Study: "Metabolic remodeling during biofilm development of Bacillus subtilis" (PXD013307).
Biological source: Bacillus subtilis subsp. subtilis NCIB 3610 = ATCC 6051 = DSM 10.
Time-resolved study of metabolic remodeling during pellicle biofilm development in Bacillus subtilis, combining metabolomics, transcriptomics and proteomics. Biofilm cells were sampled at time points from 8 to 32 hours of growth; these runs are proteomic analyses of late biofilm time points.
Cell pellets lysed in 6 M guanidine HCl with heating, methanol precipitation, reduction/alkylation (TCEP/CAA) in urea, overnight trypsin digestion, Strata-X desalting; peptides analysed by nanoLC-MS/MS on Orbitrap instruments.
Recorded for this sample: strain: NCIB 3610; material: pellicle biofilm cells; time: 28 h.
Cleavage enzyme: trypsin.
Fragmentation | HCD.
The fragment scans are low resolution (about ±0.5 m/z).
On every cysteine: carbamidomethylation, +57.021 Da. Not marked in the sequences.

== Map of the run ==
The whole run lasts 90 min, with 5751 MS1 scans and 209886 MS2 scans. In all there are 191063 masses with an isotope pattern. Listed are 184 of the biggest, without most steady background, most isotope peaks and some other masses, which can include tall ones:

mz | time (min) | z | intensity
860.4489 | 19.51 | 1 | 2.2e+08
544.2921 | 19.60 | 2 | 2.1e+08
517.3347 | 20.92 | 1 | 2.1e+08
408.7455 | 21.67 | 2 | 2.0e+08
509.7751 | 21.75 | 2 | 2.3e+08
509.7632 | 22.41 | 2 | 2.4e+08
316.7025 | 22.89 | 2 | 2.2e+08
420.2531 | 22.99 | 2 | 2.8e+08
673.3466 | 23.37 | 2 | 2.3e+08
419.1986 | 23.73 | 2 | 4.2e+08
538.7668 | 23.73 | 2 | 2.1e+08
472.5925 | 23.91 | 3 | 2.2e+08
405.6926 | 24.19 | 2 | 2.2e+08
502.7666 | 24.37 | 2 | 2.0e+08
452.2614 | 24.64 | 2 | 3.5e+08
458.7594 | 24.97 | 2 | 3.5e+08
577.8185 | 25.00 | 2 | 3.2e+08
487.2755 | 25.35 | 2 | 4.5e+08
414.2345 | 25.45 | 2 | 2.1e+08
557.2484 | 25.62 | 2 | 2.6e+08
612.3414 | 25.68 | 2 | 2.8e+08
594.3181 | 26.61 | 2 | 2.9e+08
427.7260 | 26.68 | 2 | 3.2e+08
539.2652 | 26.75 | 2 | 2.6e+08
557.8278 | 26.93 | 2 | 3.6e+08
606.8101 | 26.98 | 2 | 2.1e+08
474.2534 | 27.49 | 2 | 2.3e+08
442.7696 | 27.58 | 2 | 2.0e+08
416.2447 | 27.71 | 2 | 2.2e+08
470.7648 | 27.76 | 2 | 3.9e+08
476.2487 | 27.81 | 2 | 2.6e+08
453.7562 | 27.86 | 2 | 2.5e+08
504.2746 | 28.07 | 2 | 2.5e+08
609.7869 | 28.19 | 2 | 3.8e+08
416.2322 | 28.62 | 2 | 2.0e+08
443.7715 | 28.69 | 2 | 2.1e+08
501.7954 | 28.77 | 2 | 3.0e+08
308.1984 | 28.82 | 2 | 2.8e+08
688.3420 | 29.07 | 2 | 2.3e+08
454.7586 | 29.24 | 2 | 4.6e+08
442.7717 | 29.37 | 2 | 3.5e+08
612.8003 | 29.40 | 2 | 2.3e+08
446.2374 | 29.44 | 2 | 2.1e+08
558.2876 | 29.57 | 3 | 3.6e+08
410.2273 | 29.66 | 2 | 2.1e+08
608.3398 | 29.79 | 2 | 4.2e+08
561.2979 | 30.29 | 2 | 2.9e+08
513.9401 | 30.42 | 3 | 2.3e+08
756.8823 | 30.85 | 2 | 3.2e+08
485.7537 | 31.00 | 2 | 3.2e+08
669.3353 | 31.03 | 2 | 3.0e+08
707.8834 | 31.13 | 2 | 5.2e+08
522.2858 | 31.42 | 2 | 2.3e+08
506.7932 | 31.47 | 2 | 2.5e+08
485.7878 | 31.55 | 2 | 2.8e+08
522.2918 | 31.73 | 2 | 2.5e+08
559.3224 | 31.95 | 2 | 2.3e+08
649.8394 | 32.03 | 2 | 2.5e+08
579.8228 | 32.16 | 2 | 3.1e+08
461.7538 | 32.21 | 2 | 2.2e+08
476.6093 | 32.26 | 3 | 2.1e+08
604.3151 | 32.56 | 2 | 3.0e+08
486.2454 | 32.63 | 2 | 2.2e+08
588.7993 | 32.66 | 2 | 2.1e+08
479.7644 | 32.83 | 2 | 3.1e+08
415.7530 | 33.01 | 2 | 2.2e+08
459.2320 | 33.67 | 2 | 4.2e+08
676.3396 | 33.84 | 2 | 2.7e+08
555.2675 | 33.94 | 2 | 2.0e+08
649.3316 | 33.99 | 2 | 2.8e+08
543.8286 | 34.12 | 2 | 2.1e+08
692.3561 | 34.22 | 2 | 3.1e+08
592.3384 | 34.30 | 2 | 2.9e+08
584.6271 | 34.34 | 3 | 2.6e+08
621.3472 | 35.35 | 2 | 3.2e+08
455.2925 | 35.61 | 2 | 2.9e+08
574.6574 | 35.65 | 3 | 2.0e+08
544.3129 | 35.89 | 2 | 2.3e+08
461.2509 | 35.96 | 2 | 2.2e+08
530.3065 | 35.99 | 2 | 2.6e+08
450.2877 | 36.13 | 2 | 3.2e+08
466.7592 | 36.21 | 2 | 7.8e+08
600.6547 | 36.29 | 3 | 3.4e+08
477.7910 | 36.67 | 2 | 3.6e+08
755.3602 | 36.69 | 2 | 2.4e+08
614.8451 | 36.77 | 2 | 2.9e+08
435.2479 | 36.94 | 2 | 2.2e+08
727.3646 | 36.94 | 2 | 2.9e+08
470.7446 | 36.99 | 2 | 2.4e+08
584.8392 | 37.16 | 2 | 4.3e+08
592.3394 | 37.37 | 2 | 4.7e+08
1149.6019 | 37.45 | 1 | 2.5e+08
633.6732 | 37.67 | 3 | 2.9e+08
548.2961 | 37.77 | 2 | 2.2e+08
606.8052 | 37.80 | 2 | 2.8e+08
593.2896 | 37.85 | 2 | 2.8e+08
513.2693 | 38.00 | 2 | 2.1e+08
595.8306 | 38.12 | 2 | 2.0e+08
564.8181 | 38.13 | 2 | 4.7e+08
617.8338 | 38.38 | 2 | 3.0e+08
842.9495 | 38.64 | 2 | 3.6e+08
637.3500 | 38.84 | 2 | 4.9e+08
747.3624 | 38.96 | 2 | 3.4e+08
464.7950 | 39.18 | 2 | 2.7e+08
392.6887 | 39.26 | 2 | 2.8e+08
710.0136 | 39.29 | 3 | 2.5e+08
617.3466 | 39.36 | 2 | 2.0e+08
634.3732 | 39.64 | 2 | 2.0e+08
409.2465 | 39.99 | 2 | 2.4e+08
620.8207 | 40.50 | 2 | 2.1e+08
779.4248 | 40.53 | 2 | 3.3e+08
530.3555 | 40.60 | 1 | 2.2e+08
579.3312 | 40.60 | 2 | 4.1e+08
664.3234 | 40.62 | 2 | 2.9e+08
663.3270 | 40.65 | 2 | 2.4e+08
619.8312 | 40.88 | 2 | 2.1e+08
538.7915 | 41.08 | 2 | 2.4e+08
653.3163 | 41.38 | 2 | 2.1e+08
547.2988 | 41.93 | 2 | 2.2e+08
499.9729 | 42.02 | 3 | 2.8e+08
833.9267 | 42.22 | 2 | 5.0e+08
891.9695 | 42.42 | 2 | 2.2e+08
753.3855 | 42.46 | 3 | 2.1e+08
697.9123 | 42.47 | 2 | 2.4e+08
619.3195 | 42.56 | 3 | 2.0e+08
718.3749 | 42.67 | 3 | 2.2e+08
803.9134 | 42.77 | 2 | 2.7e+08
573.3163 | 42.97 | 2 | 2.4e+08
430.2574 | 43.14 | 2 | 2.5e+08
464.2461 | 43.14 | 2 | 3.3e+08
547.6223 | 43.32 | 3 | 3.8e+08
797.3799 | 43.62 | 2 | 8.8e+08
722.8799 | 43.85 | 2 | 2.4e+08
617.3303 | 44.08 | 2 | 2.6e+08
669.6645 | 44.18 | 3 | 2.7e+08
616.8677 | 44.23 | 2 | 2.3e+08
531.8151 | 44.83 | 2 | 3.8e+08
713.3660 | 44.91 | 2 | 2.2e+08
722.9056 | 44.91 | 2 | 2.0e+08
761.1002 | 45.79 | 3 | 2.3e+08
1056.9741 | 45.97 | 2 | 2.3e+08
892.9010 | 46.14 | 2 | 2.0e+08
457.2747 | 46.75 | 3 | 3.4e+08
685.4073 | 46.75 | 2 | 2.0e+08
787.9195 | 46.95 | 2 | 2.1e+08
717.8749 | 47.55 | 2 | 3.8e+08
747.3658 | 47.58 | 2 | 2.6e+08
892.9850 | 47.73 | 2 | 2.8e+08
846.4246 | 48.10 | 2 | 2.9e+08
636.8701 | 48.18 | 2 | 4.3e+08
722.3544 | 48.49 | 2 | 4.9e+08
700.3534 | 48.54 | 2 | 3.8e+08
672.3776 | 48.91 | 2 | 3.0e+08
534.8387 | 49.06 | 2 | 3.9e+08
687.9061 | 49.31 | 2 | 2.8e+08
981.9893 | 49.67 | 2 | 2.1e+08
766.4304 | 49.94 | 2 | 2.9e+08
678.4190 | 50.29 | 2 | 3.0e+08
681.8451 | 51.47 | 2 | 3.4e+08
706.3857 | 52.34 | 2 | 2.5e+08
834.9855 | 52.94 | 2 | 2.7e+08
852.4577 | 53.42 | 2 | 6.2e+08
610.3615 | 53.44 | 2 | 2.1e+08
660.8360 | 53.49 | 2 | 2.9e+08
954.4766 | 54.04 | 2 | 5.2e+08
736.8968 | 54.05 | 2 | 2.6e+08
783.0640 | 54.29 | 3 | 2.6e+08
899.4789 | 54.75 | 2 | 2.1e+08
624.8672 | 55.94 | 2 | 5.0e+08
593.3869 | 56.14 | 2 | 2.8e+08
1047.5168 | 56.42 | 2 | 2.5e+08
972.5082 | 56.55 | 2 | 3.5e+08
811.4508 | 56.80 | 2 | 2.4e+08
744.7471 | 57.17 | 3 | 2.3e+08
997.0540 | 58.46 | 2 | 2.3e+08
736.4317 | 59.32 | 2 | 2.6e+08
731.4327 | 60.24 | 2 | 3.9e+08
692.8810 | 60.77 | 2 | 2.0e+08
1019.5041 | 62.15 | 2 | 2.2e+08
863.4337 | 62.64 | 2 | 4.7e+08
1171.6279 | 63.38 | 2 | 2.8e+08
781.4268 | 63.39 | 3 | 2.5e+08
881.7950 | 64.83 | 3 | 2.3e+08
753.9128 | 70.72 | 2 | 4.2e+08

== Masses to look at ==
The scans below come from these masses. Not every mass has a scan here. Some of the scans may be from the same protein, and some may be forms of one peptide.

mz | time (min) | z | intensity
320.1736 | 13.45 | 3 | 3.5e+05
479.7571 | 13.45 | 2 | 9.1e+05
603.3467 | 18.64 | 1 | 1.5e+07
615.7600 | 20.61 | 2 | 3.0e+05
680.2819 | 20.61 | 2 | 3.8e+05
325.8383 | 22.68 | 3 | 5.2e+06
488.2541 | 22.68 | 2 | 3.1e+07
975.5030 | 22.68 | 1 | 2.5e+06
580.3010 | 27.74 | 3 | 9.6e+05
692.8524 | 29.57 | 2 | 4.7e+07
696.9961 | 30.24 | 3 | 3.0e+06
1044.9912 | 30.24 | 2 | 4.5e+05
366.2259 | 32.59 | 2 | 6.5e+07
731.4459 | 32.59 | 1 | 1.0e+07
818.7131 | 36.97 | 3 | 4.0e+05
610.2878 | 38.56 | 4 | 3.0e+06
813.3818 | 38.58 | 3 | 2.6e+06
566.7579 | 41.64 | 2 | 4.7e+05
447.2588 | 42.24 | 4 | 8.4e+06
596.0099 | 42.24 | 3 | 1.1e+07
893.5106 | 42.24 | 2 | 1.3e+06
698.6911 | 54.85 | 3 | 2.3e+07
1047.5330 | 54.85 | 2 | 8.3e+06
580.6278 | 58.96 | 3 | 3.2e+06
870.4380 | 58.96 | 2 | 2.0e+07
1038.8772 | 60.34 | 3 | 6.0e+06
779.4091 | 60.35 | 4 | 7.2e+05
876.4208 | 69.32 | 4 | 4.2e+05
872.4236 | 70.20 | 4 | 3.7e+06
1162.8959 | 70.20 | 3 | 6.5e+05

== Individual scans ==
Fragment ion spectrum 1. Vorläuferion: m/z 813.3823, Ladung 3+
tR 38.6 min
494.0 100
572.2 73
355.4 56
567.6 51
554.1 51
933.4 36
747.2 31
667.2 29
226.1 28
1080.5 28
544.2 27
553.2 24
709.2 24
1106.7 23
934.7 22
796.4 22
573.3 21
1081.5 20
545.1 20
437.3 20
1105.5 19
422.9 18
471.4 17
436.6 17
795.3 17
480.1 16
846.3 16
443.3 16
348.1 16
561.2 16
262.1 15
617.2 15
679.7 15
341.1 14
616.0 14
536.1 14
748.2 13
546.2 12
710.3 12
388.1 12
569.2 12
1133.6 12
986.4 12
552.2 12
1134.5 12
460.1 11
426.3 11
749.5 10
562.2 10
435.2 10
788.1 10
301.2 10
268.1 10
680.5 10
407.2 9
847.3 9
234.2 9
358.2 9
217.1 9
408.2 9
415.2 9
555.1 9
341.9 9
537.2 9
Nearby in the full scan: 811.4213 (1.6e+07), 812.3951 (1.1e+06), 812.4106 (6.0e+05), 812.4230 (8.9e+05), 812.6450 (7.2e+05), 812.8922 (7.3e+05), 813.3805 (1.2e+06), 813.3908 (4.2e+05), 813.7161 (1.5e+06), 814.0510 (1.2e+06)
Candidate: RFMHHYNFPQFSVGETGPMR
Assignment confidence: almost certain
Source protein: Polyribonucleotide nucleotidyltransferase (pnp, P50849)
Assignments:
b7(2+) 494.0
b4 572.2
b5(2+) 355.4
b8(2+) 567.6
y9 933.4
y7 747.2
y10 1080.5
y5-NH3 or a4 544.2
b5 709.2
b4 isotope 573.3
y10 isotope 1081.5
a8 1105.5
b6(2+) 436.6
y8 or b13(2+) 846.3
y5 561.2
b9(2+) 616.0
y7 isotope 748.2
b5 isotope 710.3
b7 986.4
y4 460.1
b3 435.2
a3 407.2

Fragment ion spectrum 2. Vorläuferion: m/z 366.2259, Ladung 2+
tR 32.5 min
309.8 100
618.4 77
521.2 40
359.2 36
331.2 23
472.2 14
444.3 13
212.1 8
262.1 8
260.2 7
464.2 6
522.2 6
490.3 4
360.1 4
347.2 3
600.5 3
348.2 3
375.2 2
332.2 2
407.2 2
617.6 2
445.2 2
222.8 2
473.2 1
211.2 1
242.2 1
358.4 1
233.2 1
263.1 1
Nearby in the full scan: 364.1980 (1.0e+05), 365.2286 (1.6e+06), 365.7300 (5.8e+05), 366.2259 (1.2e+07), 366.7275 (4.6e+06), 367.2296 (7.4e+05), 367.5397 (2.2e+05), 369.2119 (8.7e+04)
Candidate: IPGGFIK
Assignment confidence: highly likely
Source protein: Polyribonucleotide nucleotidyltransferase (pnp, P50849)
Assignments:
y6(2+) 309.8
y6 618.4
y5 521.2
b5 472.2
a5 444.3
y2 260.2
y4 464.2
y5 isotope 522.2
b5 isotope 473.2

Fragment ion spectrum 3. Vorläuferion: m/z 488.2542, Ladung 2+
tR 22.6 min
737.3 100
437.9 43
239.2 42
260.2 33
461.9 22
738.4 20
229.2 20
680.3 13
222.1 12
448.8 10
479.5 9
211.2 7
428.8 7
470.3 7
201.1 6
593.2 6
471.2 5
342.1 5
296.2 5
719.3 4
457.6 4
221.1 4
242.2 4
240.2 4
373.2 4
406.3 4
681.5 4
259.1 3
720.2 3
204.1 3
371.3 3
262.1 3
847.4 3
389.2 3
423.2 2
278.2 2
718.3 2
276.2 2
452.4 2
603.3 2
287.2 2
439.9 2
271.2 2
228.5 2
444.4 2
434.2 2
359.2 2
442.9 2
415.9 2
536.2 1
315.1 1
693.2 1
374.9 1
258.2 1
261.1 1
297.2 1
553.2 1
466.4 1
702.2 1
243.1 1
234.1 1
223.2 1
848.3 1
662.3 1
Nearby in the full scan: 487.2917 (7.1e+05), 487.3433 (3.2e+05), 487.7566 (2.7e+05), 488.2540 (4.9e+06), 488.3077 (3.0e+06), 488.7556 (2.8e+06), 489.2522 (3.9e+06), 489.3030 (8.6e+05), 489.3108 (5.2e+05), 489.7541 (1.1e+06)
Candidate: THGSGLFTR
Assignment confidence: almost certain
Source protein: Polyribonucleotide nucleotidyltransferase (pnp, P50849)
Assignments:
y7 737.3
y8(2+) 437.9
b2 239.2
y7 isotope 738.4
y6 680.3
precursor-H2O(2+) 479.5
a2 211.2
y5 593.2
b3 296.2
y7-H2O 719.3
b2-H2O 221.1
y3-NH3 406.3
y2-NH3 259.1
y3 423.2
b3-H2O 278.2
y2 276.2

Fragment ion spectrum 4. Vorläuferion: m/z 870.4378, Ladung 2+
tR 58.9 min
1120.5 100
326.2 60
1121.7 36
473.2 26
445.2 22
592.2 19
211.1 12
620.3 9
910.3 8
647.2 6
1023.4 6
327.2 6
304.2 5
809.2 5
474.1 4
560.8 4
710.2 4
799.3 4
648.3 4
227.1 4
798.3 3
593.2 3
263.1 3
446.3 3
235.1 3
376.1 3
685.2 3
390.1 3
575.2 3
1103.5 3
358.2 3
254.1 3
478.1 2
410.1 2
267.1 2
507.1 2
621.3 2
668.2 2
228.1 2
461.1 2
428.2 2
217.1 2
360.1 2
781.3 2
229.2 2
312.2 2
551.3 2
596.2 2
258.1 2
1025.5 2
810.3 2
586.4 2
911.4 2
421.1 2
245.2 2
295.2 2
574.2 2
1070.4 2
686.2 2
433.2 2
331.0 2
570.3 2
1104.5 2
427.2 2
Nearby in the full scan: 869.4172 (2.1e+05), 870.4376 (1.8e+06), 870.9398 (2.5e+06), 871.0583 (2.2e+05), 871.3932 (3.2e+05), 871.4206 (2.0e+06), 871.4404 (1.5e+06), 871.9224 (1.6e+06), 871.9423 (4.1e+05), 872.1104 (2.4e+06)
Candidate: PLDFFPLTVNYEER
Assignment confidence: almost certain
Source protein: Polyribonucleotide nucleotidyltransferase (pnp, P50849)
Assignments:
y9 1120.5
b3 326.2
y9 isotope 1121.7
b4 473.2
a4 445.2
a5 592.2
b2 211.1
b5 620.3
y7 910.3
y8 1023.4
y2 304.2
y6 809.2
b4 isotope 474.1
y9(2+) 560.8
y5 710.2
y9-NH3 1103.5
b5 isotope 621.3
y4 596.2
y6 isotope 810.3
y7 isotope 911.4
y3 433.2
y9-NH3 isotope 1104.5

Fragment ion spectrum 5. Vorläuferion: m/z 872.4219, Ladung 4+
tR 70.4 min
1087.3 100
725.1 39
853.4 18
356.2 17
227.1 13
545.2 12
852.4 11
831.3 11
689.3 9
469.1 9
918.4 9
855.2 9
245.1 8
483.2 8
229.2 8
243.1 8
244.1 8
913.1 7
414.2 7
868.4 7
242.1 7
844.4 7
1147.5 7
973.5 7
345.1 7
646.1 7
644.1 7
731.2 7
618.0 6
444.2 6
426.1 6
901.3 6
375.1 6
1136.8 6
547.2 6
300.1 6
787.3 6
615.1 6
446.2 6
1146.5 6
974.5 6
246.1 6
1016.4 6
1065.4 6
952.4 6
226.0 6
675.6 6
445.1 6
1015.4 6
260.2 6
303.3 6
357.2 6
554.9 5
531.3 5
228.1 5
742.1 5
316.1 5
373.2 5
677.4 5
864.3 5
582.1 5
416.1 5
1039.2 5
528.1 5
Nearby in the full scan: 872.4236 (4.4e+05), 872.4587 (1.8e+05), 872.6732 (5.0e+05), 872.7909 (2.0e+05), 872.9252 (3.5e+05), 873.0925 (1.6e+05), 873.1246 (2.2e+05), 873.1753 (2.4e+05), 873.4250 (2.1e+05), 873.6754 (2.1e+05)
Candidate: DAINMVEAGADEVPEEIMLEAIMFGHEEIKR
Assignment confidence: almost certain
Source protein: Polyribonucleotide nucleotidyltransferase (pnp, P50849)
Assignments:
b11 1087.3
y18(3+) 725.1
y4 or b5 545.2
y14(2+) 852.4
b4 414.2
y7 868.4
b8 844.4
y16(2+) 973.5
b6 644.1
b9 901.3
b3 300.1
y9 1146.5
y8 1015.4
y2 303.3
y3 416.1

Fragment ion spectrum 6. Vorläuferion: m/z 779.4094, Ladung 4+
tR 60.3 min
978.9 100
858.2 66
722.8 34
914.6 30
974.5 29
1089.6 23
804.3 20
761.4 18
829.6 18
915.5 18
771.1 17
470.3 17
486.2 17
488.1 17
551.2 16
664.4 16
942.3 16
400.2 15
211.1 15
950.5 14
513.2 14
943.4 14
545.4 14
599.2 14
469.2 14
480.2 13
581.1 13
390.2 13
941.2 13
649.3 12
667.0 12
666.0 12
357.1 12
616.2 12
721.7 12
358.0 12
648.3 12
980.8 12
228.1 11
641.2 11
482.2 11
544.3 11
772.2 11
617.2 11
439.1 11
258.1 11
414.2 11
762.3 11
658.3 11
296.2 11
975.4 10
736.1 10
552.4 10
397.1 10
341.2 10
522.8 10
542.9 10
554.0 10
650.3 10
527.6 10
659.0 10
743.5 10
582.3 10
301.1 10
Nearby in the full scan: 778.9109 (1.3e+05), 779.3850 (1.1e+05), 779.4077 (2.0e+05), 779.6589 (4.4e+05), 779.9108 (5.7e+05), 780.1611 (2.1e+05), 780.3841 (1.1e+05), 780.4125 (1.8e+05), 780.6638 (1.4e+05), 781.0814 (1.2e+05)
Candidate: GQTQALSVCTLGALGDVQILDGLGVEESKR
Assignment confidence: almost certain
Source protein: Polyribonucleotide nucleotidyltransferase (pnp, P50849)
Assignments:
y19(2+) 978.9
y16(2+) 858.2
y13(2+) 722.8
y17(2+) 914.6
y9 974.5
y10 1089.6
y7 804.3
y15(2+) 829.6
b5 486.2
y18(2+) 950.5
y10(2+) 545.4
b6 599.2
y3 390.2
y5 648.3
a7 or y12(2+) 658.3
y9 isotope 975.4
b4-H2O 397.1

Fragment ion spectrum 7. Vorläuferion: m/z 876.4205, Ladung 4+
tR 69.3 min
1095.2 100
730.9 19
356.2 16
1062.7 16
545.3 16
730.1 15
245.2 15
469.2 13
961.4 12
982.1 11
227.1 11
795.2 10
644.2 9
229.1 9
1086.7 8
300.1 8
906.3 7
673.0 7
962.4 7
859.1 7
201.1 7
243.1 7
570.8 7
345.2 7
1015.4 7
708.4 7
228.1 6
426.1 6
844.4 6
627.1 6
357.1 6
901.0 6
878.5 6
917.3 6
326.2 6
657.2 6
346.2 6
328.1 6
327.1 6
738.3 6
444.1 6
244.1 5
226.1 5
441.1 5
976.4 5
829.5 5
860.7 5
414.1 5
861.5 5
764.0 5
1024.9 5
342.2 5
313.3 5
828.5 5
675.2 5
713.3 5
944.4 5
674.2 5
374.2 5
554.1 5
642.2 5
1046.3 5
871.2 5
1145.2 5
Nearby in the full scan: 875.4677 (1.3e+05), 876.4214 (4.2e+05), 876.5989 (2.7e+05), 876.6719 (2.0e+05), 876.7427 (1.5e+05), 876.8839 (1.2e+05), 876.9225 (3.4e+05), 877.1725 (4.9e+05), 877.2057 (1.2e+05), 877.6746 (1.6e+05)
Against scan 5, this peptide measures about 15.99 Da heavier. The peaks in common include scan 5's b3, b4, b6 and y8. Moved by the same mass, divided by the ion's charge: that scan's y18(3+) to 730.1.
Candidate: DAINMVEAGADEVPEEIMLEAIM[Oxidation]FGHEEIKR
Assignment confidence: highly likely
Other contenders: DAINMVEAGADEVPEEIM[Oxidation]LEAIMFGHEEIKR (less likely)
The peaks do not settle the modification site.
Source protein: Polyribonucleotide nucleotidyltransferase (pnp, P50849)
Assignments (top candidate):
y28-H2O(3+) 1062.7
y4 or b5 545.3
y18(3+) 730.1
y13(2+) 795.2
b6 644.2
b3 300.1
y8 1015.4
b4 414.1
y5 674.2

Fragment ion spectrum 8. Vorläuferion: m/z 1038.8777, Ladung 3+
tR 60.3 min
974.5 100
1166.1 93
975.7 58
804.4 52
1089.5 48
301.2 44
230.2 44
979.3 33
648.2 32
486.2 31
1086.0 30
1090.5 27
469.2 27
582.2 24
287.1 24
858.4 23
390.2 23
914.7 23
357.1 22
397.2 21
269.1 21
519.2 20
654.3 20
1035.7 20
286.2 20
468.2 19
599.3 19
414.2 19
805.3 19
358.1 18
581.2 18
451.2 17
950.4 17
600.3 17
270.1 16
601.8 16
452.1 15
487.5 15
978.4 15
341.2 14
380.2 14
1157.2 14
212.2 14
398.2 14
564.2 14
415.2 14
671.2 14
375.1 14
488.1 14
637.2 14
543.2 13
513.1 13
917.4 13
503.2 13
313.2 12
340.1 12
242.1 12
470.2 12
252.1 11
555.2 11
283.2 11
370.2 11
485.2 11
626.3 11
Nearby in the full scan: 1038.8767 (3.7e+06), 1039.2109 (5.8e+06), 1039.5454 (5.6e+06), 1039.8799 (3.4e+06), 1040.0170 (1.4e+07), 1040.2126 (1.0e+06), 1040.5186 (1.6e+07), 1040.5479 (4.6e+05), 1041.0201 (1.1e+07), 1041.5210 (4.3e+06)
Same neutral mass as scan 6, in a different charge state and at about the same time. Shared peaks include scan 6's y3, y5, y7, y9, y10, y16(2+), y17(2+) and y18(2+).
Candidate: GQTQALSVCTLGALGDVQILDGLGVEESKR
Assignment confidence: almost certain
Source protein: Polyribonucleotide nucleotidyltransferase (pnp, P50849)
Assignments:
y9 974.5
y9 isotope 975.7
y7 804.4
y10 1089.5
y5 648.2
b5 486.2
y21(2+) 1086.0
y10 isotope 1090.5
b5-NH3 469.2
b6-NH3 582.2
b3 287.1
y16(2+) 858.4
y3 390.2
y17(2+) 914.7
b4-H2O 397.2
y4 519.2
y2-NH3 286.2
b5-H2O 468.2
b6 599.3
y7 isotope 805.3
y18(2+) 950.4
y11(2+) 601.8
y19(2+) 978.4
y8 917.4

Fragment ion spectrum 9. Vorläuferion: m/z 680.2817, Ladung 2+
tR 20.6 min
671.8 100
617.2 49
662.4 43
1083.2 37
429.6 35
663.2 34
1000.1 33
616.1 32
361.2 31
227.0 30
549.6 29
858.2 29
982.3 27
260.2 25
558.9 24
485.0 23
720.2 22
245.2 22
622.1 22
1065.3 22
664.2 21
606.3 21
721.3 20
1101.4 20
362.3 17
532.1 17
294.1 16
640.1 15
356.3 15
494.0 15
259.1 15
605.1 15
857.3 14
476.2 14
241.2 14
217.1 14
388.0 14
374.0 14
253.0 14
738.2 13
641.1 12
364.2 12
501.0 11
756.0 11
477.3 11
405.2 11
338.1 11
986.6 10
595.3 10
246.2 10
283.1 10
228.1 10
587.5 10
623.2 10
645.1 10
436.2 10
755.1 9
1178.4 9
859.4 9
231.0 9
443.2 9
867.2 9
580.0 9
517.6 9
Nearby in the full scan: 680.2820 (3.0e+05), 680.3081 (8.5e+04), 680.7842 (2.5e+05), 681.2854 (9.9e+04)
Candidate: EDEEHDEDTIK
Assignment confidence: almost certain
Source protein: Polyribonucleotide nucleotidyltransferase (pnp, P50849)
Assignments:
y7(2+) 429.6
y10(2+) 616.1
y3 361.2
b2-H2O 227.0
y2 260.2
y6 720.2
b2 245.2
b5-H2O 622.1
b5 640.1
y8(2+) 494.0
y5 605.1
y7 857.3
y4 476.2
a2 217.1
b3 374.0
y8 986.6
b5-H2O isotope 623.2
b6 755.1

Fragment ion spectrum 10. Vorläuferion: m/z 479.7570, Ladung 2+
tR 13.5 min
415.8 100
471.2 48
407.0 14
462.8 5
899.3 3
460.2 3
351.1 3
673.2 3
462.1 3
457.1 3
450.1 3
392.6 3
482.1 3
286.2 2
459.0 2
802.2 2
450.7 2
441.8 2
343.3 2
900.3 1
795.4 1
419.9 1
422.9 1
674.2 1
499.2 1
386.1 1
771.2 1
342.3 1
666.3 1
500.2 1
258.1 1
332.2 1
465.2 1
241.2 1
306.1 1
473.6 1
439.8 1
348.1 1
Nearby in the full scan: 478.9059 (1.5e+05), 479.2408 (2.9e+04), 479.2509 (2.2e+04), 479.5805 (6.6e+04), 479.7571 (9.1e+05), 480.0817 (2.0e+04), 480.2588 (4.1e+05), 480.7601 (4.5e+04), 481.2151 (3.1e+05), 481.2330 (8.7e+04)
Candidate: REGRPSEK
Assignment confidence: highly likely
Source protein: Polyribonucleotide nucleotidyltransferase (pnp, P50849)
Assignments:
b7(2+) 407.0
y4 460.2
y6 673.2
y7-H2O(2+) 392.6
b4-NH3 482.1
b2 286.2
y7 802.2
y6 isotope 674.2

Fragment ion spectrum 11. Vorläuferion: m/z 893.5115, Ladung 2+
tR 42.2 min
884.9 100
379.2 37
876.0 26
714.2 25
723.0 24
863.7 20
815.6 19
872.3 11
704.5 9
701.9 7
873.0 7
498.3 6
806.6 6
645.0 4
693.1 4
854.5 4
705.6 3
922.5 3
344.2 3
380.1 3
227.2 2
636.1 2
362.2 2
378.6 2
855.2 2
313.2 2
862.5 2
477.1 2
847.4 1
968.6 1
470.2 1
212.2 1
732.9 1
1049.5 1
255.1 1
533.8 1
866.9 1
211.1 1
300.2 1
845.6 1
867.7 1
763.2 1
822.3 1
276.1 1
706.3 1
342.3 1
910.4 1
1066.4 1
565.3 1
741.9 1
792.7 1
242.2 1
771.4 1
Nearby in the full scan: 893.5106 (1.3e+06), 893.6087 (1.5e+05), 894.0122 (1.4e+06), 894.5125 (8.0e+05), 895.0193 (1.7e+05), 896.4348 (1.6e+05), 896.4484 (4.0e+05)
Candidate: LIDRPIRPLFADGFR
Assignment confidence: almost certain
Source protein: Polyribonucleotide nucleotidyltransferase (pnp, P50849)
Assignments:
precursor-H2O(2+) 884.9
y3 379.2
y12-H2O(2+) 714.2
y12(2+) 723.0
b12(2+) 704.5
b4 498.3
b14(2+) 806.6
y11(2+) 645.0
y8 922.5
y3 isotope 380.1
b2 227.2
y11-H2O(2+) 636.1

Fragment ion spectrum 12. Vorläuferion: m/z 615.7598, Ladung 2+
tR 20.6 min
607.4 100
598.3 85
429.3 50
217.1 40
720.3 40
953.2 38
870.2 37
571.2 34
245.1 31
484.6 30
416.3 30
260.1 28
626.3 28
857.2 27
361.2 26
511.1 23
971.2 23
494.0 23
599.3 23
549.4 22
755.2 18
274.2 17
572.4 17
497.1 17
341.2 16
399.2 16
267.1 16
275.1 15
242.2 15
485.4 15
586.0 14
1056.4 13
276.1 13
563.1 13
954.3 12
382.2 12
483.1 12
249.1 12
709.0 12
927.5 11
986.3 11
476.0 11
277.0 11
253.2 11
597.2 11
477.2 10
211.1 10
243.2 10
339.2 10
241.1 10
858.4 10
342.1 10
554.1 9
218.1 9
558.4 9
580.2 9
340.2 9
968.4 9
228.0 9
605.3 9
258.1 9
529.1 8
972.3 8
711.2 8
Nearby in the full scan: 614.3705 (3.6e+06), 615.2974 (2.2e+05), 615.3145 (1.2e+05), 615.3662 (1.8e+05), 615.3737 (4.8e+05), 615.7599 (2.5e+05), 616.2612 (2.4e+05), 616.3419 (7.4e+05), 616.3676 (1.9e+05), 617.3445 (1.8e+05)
Against scan 9, the neutral mass is about 129.04 Da lighter. The two peak together, so the shorter may have broken off the longer in the ion source. Recurring here: scan 9's y2, y3, y5, y6, y7, y7(2+) and y8. Moved by the same mass: that scan's b3 to 245.1 (b2 here), b5 to 511.1 (b4 here).
Candidate: DEEHDEDTIK
Assignment confidence: almost certain
Source protein: Polyribonucleotide nucleotidyltransferase (pnp, P50849)
Assignments:
y7(2+) 429.3
a2 217.1
y6 720.3
b8-H2O 953.2
b7 870.2
b2 245.1
y2 260.1
y7 857.2
y3 361.2
b4 511.1
b8 971.2
b6 755.2
y2-H2O 242.2
b8-H2O isotope 954.3
a4 483.1
y8 986.3
y7 isotope 858.4
y9(2+) 558.4
y8-H2O 968.4
y5 605.3
b8 isotope 972.3

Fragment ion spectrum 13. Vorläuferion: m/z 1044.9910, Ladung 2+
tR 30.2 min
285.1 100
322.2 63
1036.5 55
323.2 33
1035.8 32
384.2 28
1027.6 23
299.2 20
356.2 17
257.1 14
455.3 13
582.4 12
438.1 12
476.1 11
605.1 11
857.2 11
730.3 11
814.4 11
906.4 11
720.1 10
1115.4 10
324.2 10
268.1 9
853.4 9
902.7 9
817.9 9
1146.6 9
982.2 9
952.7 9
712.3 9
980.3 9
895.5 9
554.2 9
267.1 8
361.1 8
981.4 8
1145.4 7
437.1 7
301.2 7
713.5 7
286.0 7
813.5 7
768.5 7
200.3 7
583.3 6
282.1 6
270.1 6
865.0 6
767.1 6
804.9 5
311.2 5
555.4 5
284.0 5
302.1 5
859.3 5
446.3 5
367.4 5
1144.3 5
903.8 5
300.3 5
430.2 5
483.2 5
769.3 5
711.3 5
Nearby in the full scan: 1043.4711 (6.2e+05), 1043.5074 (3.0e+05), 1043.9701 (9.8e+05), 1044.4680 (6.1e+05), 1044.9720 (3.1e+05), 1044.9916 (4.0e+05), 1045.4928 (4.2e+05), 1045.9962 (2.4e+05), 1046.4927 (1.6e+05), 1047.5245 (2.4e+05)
Against scan 9, the neutral mass is about 729.42 Da heavier. Shared peaks include that scan's y3, y4, y5, y6 and y7.
Candidate: NAVVAKFEDEEHDEDTIK
Assignment confidence: almost certain
Source protein: Polyribonucleotide nucleotidyltransferase (pnp, P50849)
Assignments:
b3 285.1
precursor-H2O(2+) 1035.8
b4 384.2
a4 356.2
a3 257.1
b5 455.3
b5-NH3 438.1
y4 476.1
y5 605.1
y7 857.2
b7 730.3
y6 720.1
y9 1115.4
b3-NH3 268.1
y14(2+) 853.4
y13(2+) 817.9
y16(2+) 952.7
b7-H2O 712.3
b3-H2O 267.1
y3 361.1
b5-H2O 437.1
b8 859.3

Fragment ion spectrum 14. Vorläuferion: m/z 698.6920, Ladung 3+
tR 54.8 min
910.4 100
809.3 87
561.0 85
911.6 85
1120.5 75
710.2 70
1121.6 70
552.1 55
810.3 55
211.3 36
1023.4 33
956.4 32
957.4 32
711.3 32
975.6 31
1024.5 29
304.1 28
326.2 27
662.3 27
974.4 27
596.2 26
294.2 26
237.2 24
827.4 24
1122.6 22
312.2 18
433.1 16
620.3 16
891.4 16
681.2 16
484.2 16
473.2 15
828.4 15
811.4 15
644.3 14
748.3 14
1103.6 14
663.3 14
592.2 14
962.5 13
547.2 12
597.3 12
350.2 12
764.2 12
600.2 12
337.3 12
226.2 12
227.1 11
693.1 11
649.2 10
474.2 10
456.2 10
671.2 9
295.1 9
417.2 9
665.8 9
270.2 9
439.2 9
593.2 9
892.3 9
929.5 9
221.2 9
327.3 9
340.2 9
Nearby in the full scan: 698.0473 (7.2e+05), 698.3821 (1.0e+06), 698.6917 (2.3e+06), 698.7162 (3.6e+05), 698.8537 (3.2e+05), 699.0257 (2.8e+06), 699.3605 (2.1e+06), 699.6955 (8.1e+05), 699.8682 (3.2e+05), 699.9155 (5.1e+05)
Relative to scan 4, the neutral mass is about 354.19 Da heavier. The peaks in common include that scan's y3, y4, y5, y6, y7, y8, y9 and y9(2+). Moved by the same mass: scan 4's b4 to 827.4 (b7 here), b5 to 974.4 (b8 here).
Candidate: EPKPLDFFPLTVNYEER
Assignment confidence: almost certain
Source protein: Polyribonucleotide nucleotidyltransferase (pnp, P50849)
Assignments:
y7 910.4
y6 809.3
y9(2+) 561.0
y9 1120.5
y5 710.2
y6 isotope 810.3
y8 1023.4
b8-H2O 956.4
y5 isotope 711.3
y2 304.1
b6-H2O 662.3
b8 974.4
y4 596.2
b7 827.4
y3 433.1
b7 isotope 828.4
b6-H2O isotope 663.3
b5-H2O 547.2
y4 isotope 597.3

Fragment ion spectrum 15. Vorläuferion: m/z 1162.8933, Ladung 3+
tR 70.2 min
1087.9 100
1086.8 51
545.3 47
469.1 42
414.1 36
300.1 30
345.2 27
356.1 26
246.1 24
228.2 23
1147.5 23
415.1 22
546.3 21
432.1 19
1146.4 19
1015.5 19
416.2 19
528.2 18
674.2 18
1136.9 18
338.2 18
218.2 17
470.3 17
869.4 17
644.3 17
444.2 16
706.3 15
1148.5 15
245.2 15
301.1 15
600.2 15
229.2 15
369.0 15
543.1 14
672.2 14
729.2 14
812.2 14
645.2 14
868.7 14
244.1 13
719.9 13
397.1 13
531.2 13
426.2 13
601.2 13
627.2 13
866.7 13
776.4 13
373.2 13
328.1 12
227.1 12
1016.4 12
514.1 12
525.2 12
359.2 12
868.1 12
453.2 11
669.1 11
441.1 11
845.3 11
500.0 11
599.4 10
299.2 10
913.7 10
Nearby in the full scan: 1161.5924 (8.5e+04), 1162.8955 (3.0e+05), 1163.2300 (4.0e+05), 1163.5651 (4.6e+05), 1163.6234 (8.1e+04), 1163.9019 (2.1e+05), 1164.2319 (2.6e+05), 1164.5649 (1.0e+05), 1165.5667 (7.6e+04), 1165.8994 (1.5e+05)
The same neutral mass as scan 5, in a different charge state and at about the same time. The peaks in common include that scan's b3, b4, b6, y8 and y9.
Candidate: DAINMVEAGADEVPEEIMLEAIMFGHEEIKR
Assignment confidence: highly likely
Source protein: Polyribonucleotide nucleotidyltransferase (pnp, P50849)
Assignments:
y18(2+) 1086.8
y4 or b5 545.3
b4 414.1
b3 300.1
y9 1146.4
y8 1015.5
b5-NH3 or y4-NH3 528.2
y5 674.2
b6 644.3
b4-NH3 397.1
b6-NH3 627.2
y8 isotope 1016.4

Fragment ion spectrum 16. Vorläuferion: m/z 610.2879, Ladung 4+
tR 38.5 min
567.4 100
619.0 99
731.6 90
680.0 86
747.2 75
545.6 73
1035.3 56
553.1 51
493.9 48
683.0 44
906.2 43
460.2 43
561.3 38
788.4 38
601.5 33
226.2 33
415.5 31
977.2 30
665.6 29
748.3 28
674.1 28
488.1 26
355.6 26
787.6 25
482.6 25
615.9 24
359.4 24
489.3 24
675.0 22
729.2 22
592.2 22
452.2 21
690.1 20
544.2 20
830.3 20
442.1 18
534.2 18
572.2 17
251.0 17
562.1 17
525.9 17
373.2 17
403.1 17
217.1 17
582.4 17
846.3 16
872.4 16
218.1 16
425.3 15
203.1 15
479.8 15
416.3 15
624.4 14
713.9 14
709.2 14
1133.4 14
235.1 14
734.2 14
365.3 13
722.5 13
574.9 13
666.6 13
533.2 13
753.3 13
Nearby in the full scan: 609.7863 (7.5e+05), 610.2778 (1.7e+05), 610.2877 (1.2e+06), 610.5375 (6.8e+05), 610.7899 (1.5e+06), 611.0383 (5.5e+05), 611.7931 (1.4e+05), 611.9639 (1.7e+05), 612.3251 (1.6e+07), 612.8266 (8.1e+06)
The same neutral mass as scan 1, in a different charge state and at about the same time. The peaks in common include scan 1's b4, b5, b7(2+), b8(2+), b9(2+), y4, y5 and y7.
Candidate: RFMHHYNFPQFSVGETGPMR
Assignment confidence: almost certain
Source protein: Polyribonucleotide nucleotidyltransferase (pnp, P50849)
Assignments:
b8(2+) 567.4
b10(2+) 680.0
y7 747.2
b7(2+) 493.9
y4 460.2
y5 561.3
y7 isotope 748.3
b9(2+) 615.9
y7-H2O 729.2
y6 690.1
y5-NH3 or a4 544.2
y4-H2O 442.1
b4 572.2
y5 isotope 562.1
y3 403.1
y8 846.3
b6 872.4
b5 709.2
b8 1133.4
b11(2+) 753.3

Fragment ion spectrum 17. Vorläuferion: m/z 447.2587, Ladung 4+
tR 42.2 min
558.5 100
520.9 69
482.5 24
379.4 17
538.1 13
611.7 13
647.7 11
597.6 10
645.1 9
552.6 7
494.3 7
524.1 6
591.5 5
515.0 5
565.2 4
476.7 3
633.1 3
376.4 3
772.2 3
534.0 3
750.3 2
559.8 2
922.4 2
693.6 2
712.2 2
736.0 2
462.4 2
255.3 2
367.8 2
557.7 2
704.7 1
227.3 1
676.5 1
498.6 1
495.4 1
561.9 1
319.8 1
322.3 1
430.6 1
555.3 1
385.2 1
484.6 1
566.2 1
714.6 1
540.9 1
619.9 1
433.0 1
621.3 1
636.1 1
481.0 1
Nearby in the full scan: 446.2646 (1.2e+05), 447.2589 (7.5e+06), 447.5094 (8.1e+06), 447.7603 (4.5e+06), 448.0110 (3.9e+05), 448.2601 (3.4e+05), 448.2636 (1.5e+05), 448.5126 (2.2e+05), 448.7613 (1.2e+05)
Candidate: LIDRPIRPLFADGFR
Assignment confidence: almost certain
Source protein: Polyribonucleotide nucleotidyltransferase (pnp, P50849)
Assignments:
y14(3+) 558.5
y13(3+) 520.9
y12(3+) 482.5
y3 379.4
b9(2+) or b14(3+) 538.1
b10(2+) 611.7
y11(2+) 645.1
y4 494.3
y5 565.2
y4 isotope 495.4
y5 isotope 566.2

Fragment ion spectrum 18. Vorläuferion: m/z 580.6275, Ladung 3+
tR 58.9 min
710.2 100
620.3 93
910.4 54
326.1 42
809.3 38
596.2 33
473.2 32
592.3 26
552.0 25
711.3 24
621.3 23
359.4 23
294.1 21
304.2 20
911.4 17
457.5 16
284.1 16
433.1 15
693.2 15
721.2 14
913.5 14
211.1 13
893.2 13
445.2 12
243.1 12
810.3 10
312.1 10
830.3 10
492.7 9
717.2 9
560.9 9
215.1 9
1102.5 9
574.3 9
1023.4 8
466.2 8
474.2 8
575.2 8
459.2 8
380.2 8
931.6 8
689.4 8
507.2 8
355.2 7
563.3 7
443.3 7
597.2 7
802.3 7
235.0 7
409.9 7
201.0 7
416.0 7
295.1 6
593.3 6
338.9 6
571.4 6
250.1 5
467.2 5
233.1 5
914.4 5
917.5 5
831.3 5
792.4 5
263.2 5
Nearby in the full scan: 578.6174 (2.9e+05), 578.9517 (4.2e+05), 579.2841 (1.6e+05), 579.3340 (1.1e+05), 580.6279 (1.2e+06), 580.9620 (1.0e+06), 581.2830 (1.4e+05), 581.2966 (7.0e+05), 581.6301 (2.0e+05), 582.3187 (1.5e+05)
Same neutral mass as scan 4, in a different charge state and at about the same time. Shared peaks include that scan's y2, y3, y4, y5, y6, y7, y8 and y9(2+).
Candidate: PLDFFPLTVNYEER
Assignment confidence: almost certain
Source protein: Polyribonucleotide nucleotidyltransferase (pnp, P50849)
Assignments:
y5 710.2
b5 620.3
y7 910.4
b3 326.1
y6 809.3
y4 596.2
b4 473.2
a5 592.3
y5 isotope 711.3
b5 isotope 621.3
y2 304.2
y7 isotope 911.4
y3 433.1
y5-NH3 693.2
b2 211.1
a4 445.2
y6 isotope 810.3
b7 830.3
b6 717.2
y9(2+) 560.9
y9-H2O 1102.5
y8 1023.4
b8(2+) 466.2
b4 isotope 474.2
a6 689.4
y4 isotope 597.2
b7 isotope 831.3

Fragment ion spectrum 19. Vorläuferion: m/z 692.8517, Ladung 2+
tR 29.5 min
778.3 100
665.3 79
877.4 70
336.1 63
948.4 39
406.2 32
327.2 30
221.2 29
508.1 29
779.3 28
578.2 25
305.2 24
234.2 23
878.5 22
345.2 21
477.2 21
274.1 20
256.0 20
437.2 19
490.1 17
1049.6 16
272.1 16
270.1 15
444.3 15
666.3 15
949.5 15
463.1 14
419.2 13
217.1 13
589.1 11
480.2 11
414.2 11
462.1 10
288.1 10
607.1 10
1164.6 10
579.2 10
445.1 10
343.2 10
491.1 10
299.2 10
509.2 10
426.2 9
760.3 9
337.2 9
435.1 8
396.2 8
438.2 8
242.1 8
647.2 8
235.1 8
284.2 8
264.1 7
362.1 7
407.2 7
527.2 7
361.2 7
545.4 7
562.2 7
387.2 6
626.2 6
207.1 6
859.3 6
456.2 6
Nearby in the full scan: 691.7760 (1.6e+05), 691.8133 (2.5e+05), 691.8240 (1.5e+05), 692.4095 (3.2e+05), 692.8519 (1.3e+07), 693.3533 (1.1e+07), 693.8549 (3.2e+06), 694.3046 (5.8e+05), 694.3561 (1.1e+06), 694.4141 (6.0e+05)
Candidate: YGDTAVLSTATASK
Assignment confidence: almost certain
Source protein: Polyribonucleotide nucleotidyltransferase (pnp, P50849)
Assignments:
y8 778.3
y7 665.3
y9 877.4
b3 336.1
y10 948.4
y4 406.2
b2 221.2
b5 508.1
y8 isotope 779.3
y6 578.2
y3 305.2
y2 234.2
y9 isotope 878.5
y5 477.2
b4 437.2
b5-H2O 490.1
y11 1049.6
y7 isotope 666.3
y10 isotope 949.5
b4-H2O 419.2
y2-NH3 217.1
b6-H2O 589.1
a5 480.2
y3-NH3 288.1
b6 607.1
y12 1164.6
b5 isotope 509.2
y4 isotope 407.2
y9-H2O 859.3

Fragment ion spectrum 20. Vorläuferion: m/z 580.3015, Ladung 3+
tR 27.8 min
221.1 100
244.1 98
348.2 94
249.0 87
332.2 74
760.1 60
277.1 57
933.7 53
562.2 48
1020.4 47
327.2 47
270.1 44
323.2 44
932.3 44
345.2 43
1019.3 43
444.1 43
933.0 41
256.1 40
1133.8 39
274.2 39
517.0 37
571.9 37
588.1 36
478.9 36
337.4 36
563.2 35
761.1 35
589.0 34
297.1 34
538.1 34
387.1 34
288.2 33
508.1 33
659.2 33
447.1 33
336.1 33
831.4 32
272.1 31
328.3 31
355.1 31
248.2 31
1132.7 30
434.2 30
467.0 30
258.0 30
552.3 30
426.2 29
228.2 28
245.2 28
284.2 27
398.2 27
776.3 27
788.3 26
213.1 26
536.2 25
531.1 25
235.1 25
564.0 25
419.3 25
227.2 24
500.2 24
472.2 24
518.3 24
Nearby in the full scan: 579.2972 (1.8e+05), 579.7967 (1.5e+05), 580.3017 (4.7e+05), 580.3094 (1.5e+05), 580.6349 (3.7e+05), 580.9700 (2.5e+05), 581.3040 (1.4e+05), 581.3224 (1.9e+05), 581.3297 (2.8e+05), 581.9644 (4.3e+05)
Relative to scan 19, this peptide measures about 354.19 Da heavier. Shared peaks include scan 19's b2, b3 and b5. Moved by the same mass: scan 19's y2 to 588.1 (y5 here), y3 to 659.2 (y6 here), y5 to 831.4 (y8 here), y6 to 932.3 (y9 here), y7 to 1019.3 (y10 here).
Candidate: YGDTAVLSTATASKEPK
Assignment confidence: almost certain
Source protein: Polyribonucleotide nucleotidyltransferase (pnp, P50849)
Assignments:
b2 221.1
y2 244.1
y7 or y15(2+) 760.1
y9 932.3
y10 1019.3
y5 588.1
b5 508.1
y6 659.2
b3 336.1
y8 831.4
y9(2+) 467.0

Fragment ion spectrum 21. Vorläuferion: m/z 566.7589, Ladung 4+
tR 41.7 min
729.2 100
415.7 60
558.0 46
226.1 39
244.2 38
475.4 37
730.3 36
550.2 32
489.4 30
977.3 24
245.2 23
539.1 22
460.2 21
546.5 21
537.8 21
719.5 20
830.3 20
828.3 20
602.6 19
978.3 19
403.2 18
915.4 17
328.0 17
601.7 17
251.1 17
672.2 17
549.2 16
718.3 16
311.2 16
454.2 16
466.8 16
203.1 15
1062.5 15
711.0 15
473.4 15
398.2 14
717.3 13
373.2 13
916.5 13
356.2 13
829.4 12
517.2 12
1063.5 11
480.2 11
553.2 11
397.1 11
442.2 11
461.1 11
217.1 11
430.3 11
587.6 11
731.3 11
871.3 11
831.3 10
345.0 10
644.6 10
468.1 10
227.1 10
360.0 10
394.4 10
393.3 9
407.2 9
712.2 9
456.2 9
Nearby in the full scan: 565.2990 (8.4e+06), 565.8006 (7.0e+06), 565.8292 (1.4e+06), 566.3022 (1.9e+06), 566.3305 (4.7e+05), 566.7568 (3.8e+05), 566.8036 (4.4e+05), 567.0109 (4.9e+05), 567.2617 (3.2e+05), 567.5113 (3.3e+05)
Candidate: none found

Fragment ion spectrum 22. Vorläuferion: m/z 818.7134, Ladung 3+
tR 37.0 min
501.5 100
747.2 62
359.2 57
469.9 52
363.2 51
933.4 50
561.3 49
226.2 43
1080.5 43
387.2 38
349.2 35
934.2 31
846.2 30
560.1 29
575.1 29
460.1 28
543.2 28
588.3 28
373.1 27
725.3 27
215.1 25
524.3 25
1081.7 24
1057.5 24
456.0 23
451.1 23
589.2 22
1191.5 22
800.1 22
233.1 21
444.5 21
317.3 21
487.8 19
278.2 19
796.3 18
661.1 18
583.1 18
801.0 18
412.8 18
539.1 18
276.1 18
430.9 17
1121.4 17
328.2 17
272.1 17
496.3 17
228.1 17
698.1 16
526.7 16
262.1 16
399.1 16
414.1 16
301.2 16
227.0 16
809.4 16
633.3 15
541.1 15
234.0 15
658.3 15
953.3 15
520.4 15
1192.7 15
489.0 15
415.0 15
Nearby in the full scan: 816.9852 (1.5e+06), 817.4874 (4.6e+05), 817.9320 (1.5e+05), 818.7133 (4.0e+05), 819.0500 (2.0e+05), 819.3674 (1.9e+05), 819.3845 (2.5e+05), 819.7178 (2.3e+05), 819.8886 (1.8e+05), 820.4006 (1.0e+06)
Against scan 1, this peptide measures about 15.99 Da heavier. Recurring here: that scan's y4, y5, y7, y9 and y10. Moved by the same mass, divided by the ion's charge: that scan's b3 to 451.1, b4 to 588.3, b5 to 725.3, b5(2+) to 363.2, b7(2+) to 501.5.
Candidate: RFM[Oxidation]HHYNFPQFSVGETGPMR
Assignment confidence: almost certain
Source protein: Polyribonucleotide nucleotidyltransferase (pnp, P50849)
Assignments:
b7(2+) 501.5
y7 747.2
b5(2+) 363.2
y9 933.4
y5 561.3
b3(2+) 226.2
y10 1080.5
y9 isotope 934.2
y8 846.2
b8(2+) 575.1
y4 460.1
y5-H2O 543.2
b4 588.3
b5 725.3
y10 isotope 1081.7
b3 451.1
a2 276.1
y10(2+) 541.1

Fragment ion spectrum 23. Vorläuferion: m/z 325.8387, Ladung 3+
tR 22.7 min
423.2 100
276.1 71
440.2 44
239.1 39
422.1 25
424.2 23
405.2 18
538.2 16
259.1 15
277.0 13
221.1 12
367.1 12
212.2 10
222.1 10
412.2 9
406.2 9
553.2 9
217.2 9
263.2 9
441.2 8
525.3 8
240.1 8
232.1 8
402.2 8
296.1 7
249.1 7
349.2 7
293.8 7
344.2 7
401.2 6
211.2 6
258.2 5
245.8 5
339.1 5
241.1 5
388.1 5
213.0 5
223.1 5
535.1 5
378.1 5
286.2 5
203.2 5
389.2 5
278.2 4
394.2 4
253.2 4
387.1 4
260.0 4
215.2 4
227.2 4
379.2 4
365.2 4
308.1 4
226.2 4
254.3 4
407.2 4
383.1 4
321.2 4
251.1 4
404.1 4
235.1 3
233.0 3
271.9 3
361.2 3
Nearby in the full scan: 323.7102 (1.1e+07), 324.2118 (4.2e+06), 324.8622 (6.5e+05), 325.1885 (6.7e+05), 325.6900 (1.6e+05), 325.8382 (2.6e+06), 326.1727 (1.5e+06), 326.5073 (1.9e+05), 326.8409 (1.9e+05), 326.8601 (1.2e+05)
Same neutral mass as scan 3, at another charge and at about the same time. The peaks in common include that scan's b2, b3, y2 and y3.
Candidate: THGSGLFTR
Assignment confidence: almost certain
Source protein: Polyribonucleotide nucleotidyltransferase (pnp, P50849)
Assignments:
y3 423.2
y2 276.1
b5 440.2
b2 239.1
b5-H2O 422.1
y3 isotope 424.2
y3-H2O 405.2
y2-NH3 259.1
b6 553.2
b5 isotope 441.2
b3 296.1
b4 383.1

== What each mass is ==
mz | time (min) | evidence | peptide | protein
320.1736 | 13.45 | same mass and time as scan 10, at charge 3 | REGRPSEK | pnp
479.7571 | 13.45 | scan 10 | REGRPSEK | pnp
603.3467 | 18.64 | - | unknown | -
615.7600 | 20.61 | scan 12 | DEEHDEDTIK | pnp
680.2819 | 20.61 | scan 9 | EDEEHDEDTIK | pnp
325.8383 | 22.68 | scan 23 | THGSGLFTR | pnp
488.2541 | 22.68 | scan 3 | THGSGLFTR | pnp
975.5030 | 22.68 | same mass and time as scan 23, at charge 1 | THGSGLFTR | pnp
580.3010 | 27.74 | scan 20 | YGDTAVLSTATASKEPK | pnp
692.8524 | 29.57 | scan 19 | YGDTAVLSTATASK | pnp
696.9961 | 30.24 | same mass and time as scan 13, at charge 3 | NAVVAKFEDEEHDEDTIK | pnp
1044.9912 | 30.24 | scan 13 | NAVVAKFEDEEHDEDTIK | pnp
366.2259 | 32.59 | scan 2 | IPGGFIK | pnp
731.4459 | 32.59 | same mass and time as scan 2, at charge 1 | IPGGFIK | pnp
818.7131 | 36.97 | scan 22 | RFM[Oxidation]HHYNFPQFSVGETGPMR | pnp
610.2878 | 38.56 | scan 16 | RFMHHYNFPQFSVGETGPMR | pnp
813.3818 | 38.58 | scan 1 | RFMHHYNFPQFSVGETGPMR | pnp
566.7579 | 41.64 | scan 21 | unknown | -
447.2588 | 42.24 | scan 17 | LIDRPIRPLFADGFR | pnp
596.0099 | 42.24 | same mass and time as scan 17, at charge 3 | LIDRPIRPLFADGFR | pnp
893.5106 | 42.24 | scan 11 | LIDRPIRPLFADGFR | pnp
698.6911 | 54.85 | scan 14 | EPKPLDFFPLTVNYEER | pnp
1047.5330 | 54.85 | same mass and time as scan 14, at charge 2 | EPKPLDFFPLTVNYEER | pnp
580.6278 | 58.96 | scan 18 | PLDFFPLTVNYEER | pnp
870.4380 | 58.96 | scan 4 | PLDFFPLTVNYEER | pnp
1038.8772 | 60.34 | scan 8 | GQTQALSVCTLGALGDVQILDGLGVEESKR | pnp
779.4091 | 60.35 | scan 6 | GQTQALSVCTLGALGDVQILDGLGVEESKR | pnp
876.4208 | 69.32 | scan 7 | DAINMVEAGADEVPEEIMLEAIM[Oxidation]FGHEEIKR (site uncertain) | pnp
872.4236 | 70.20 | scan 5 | DAINMVEAGADEVPEEIMLEAIMFGHEEIKR | pnp
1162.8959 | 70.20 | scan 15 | DAINMVEAGADEVPEEIMLEAIMFGHEEIKR | pnp

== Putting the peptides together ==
- Scans 1, 2, 3, 4, 5, 6, 7, 8, 9, 10, 11, 12, 13, 14, 15, 16, 17, 18, 19, 20, 22 and 23: 14 peptides of Polyribonucleotide nucleotidyltransferase (pnp, P50849). These scans cover residues 36-66, 73-87, 94-108, 184-214, 275-292 and 338-395 of its 705 residues.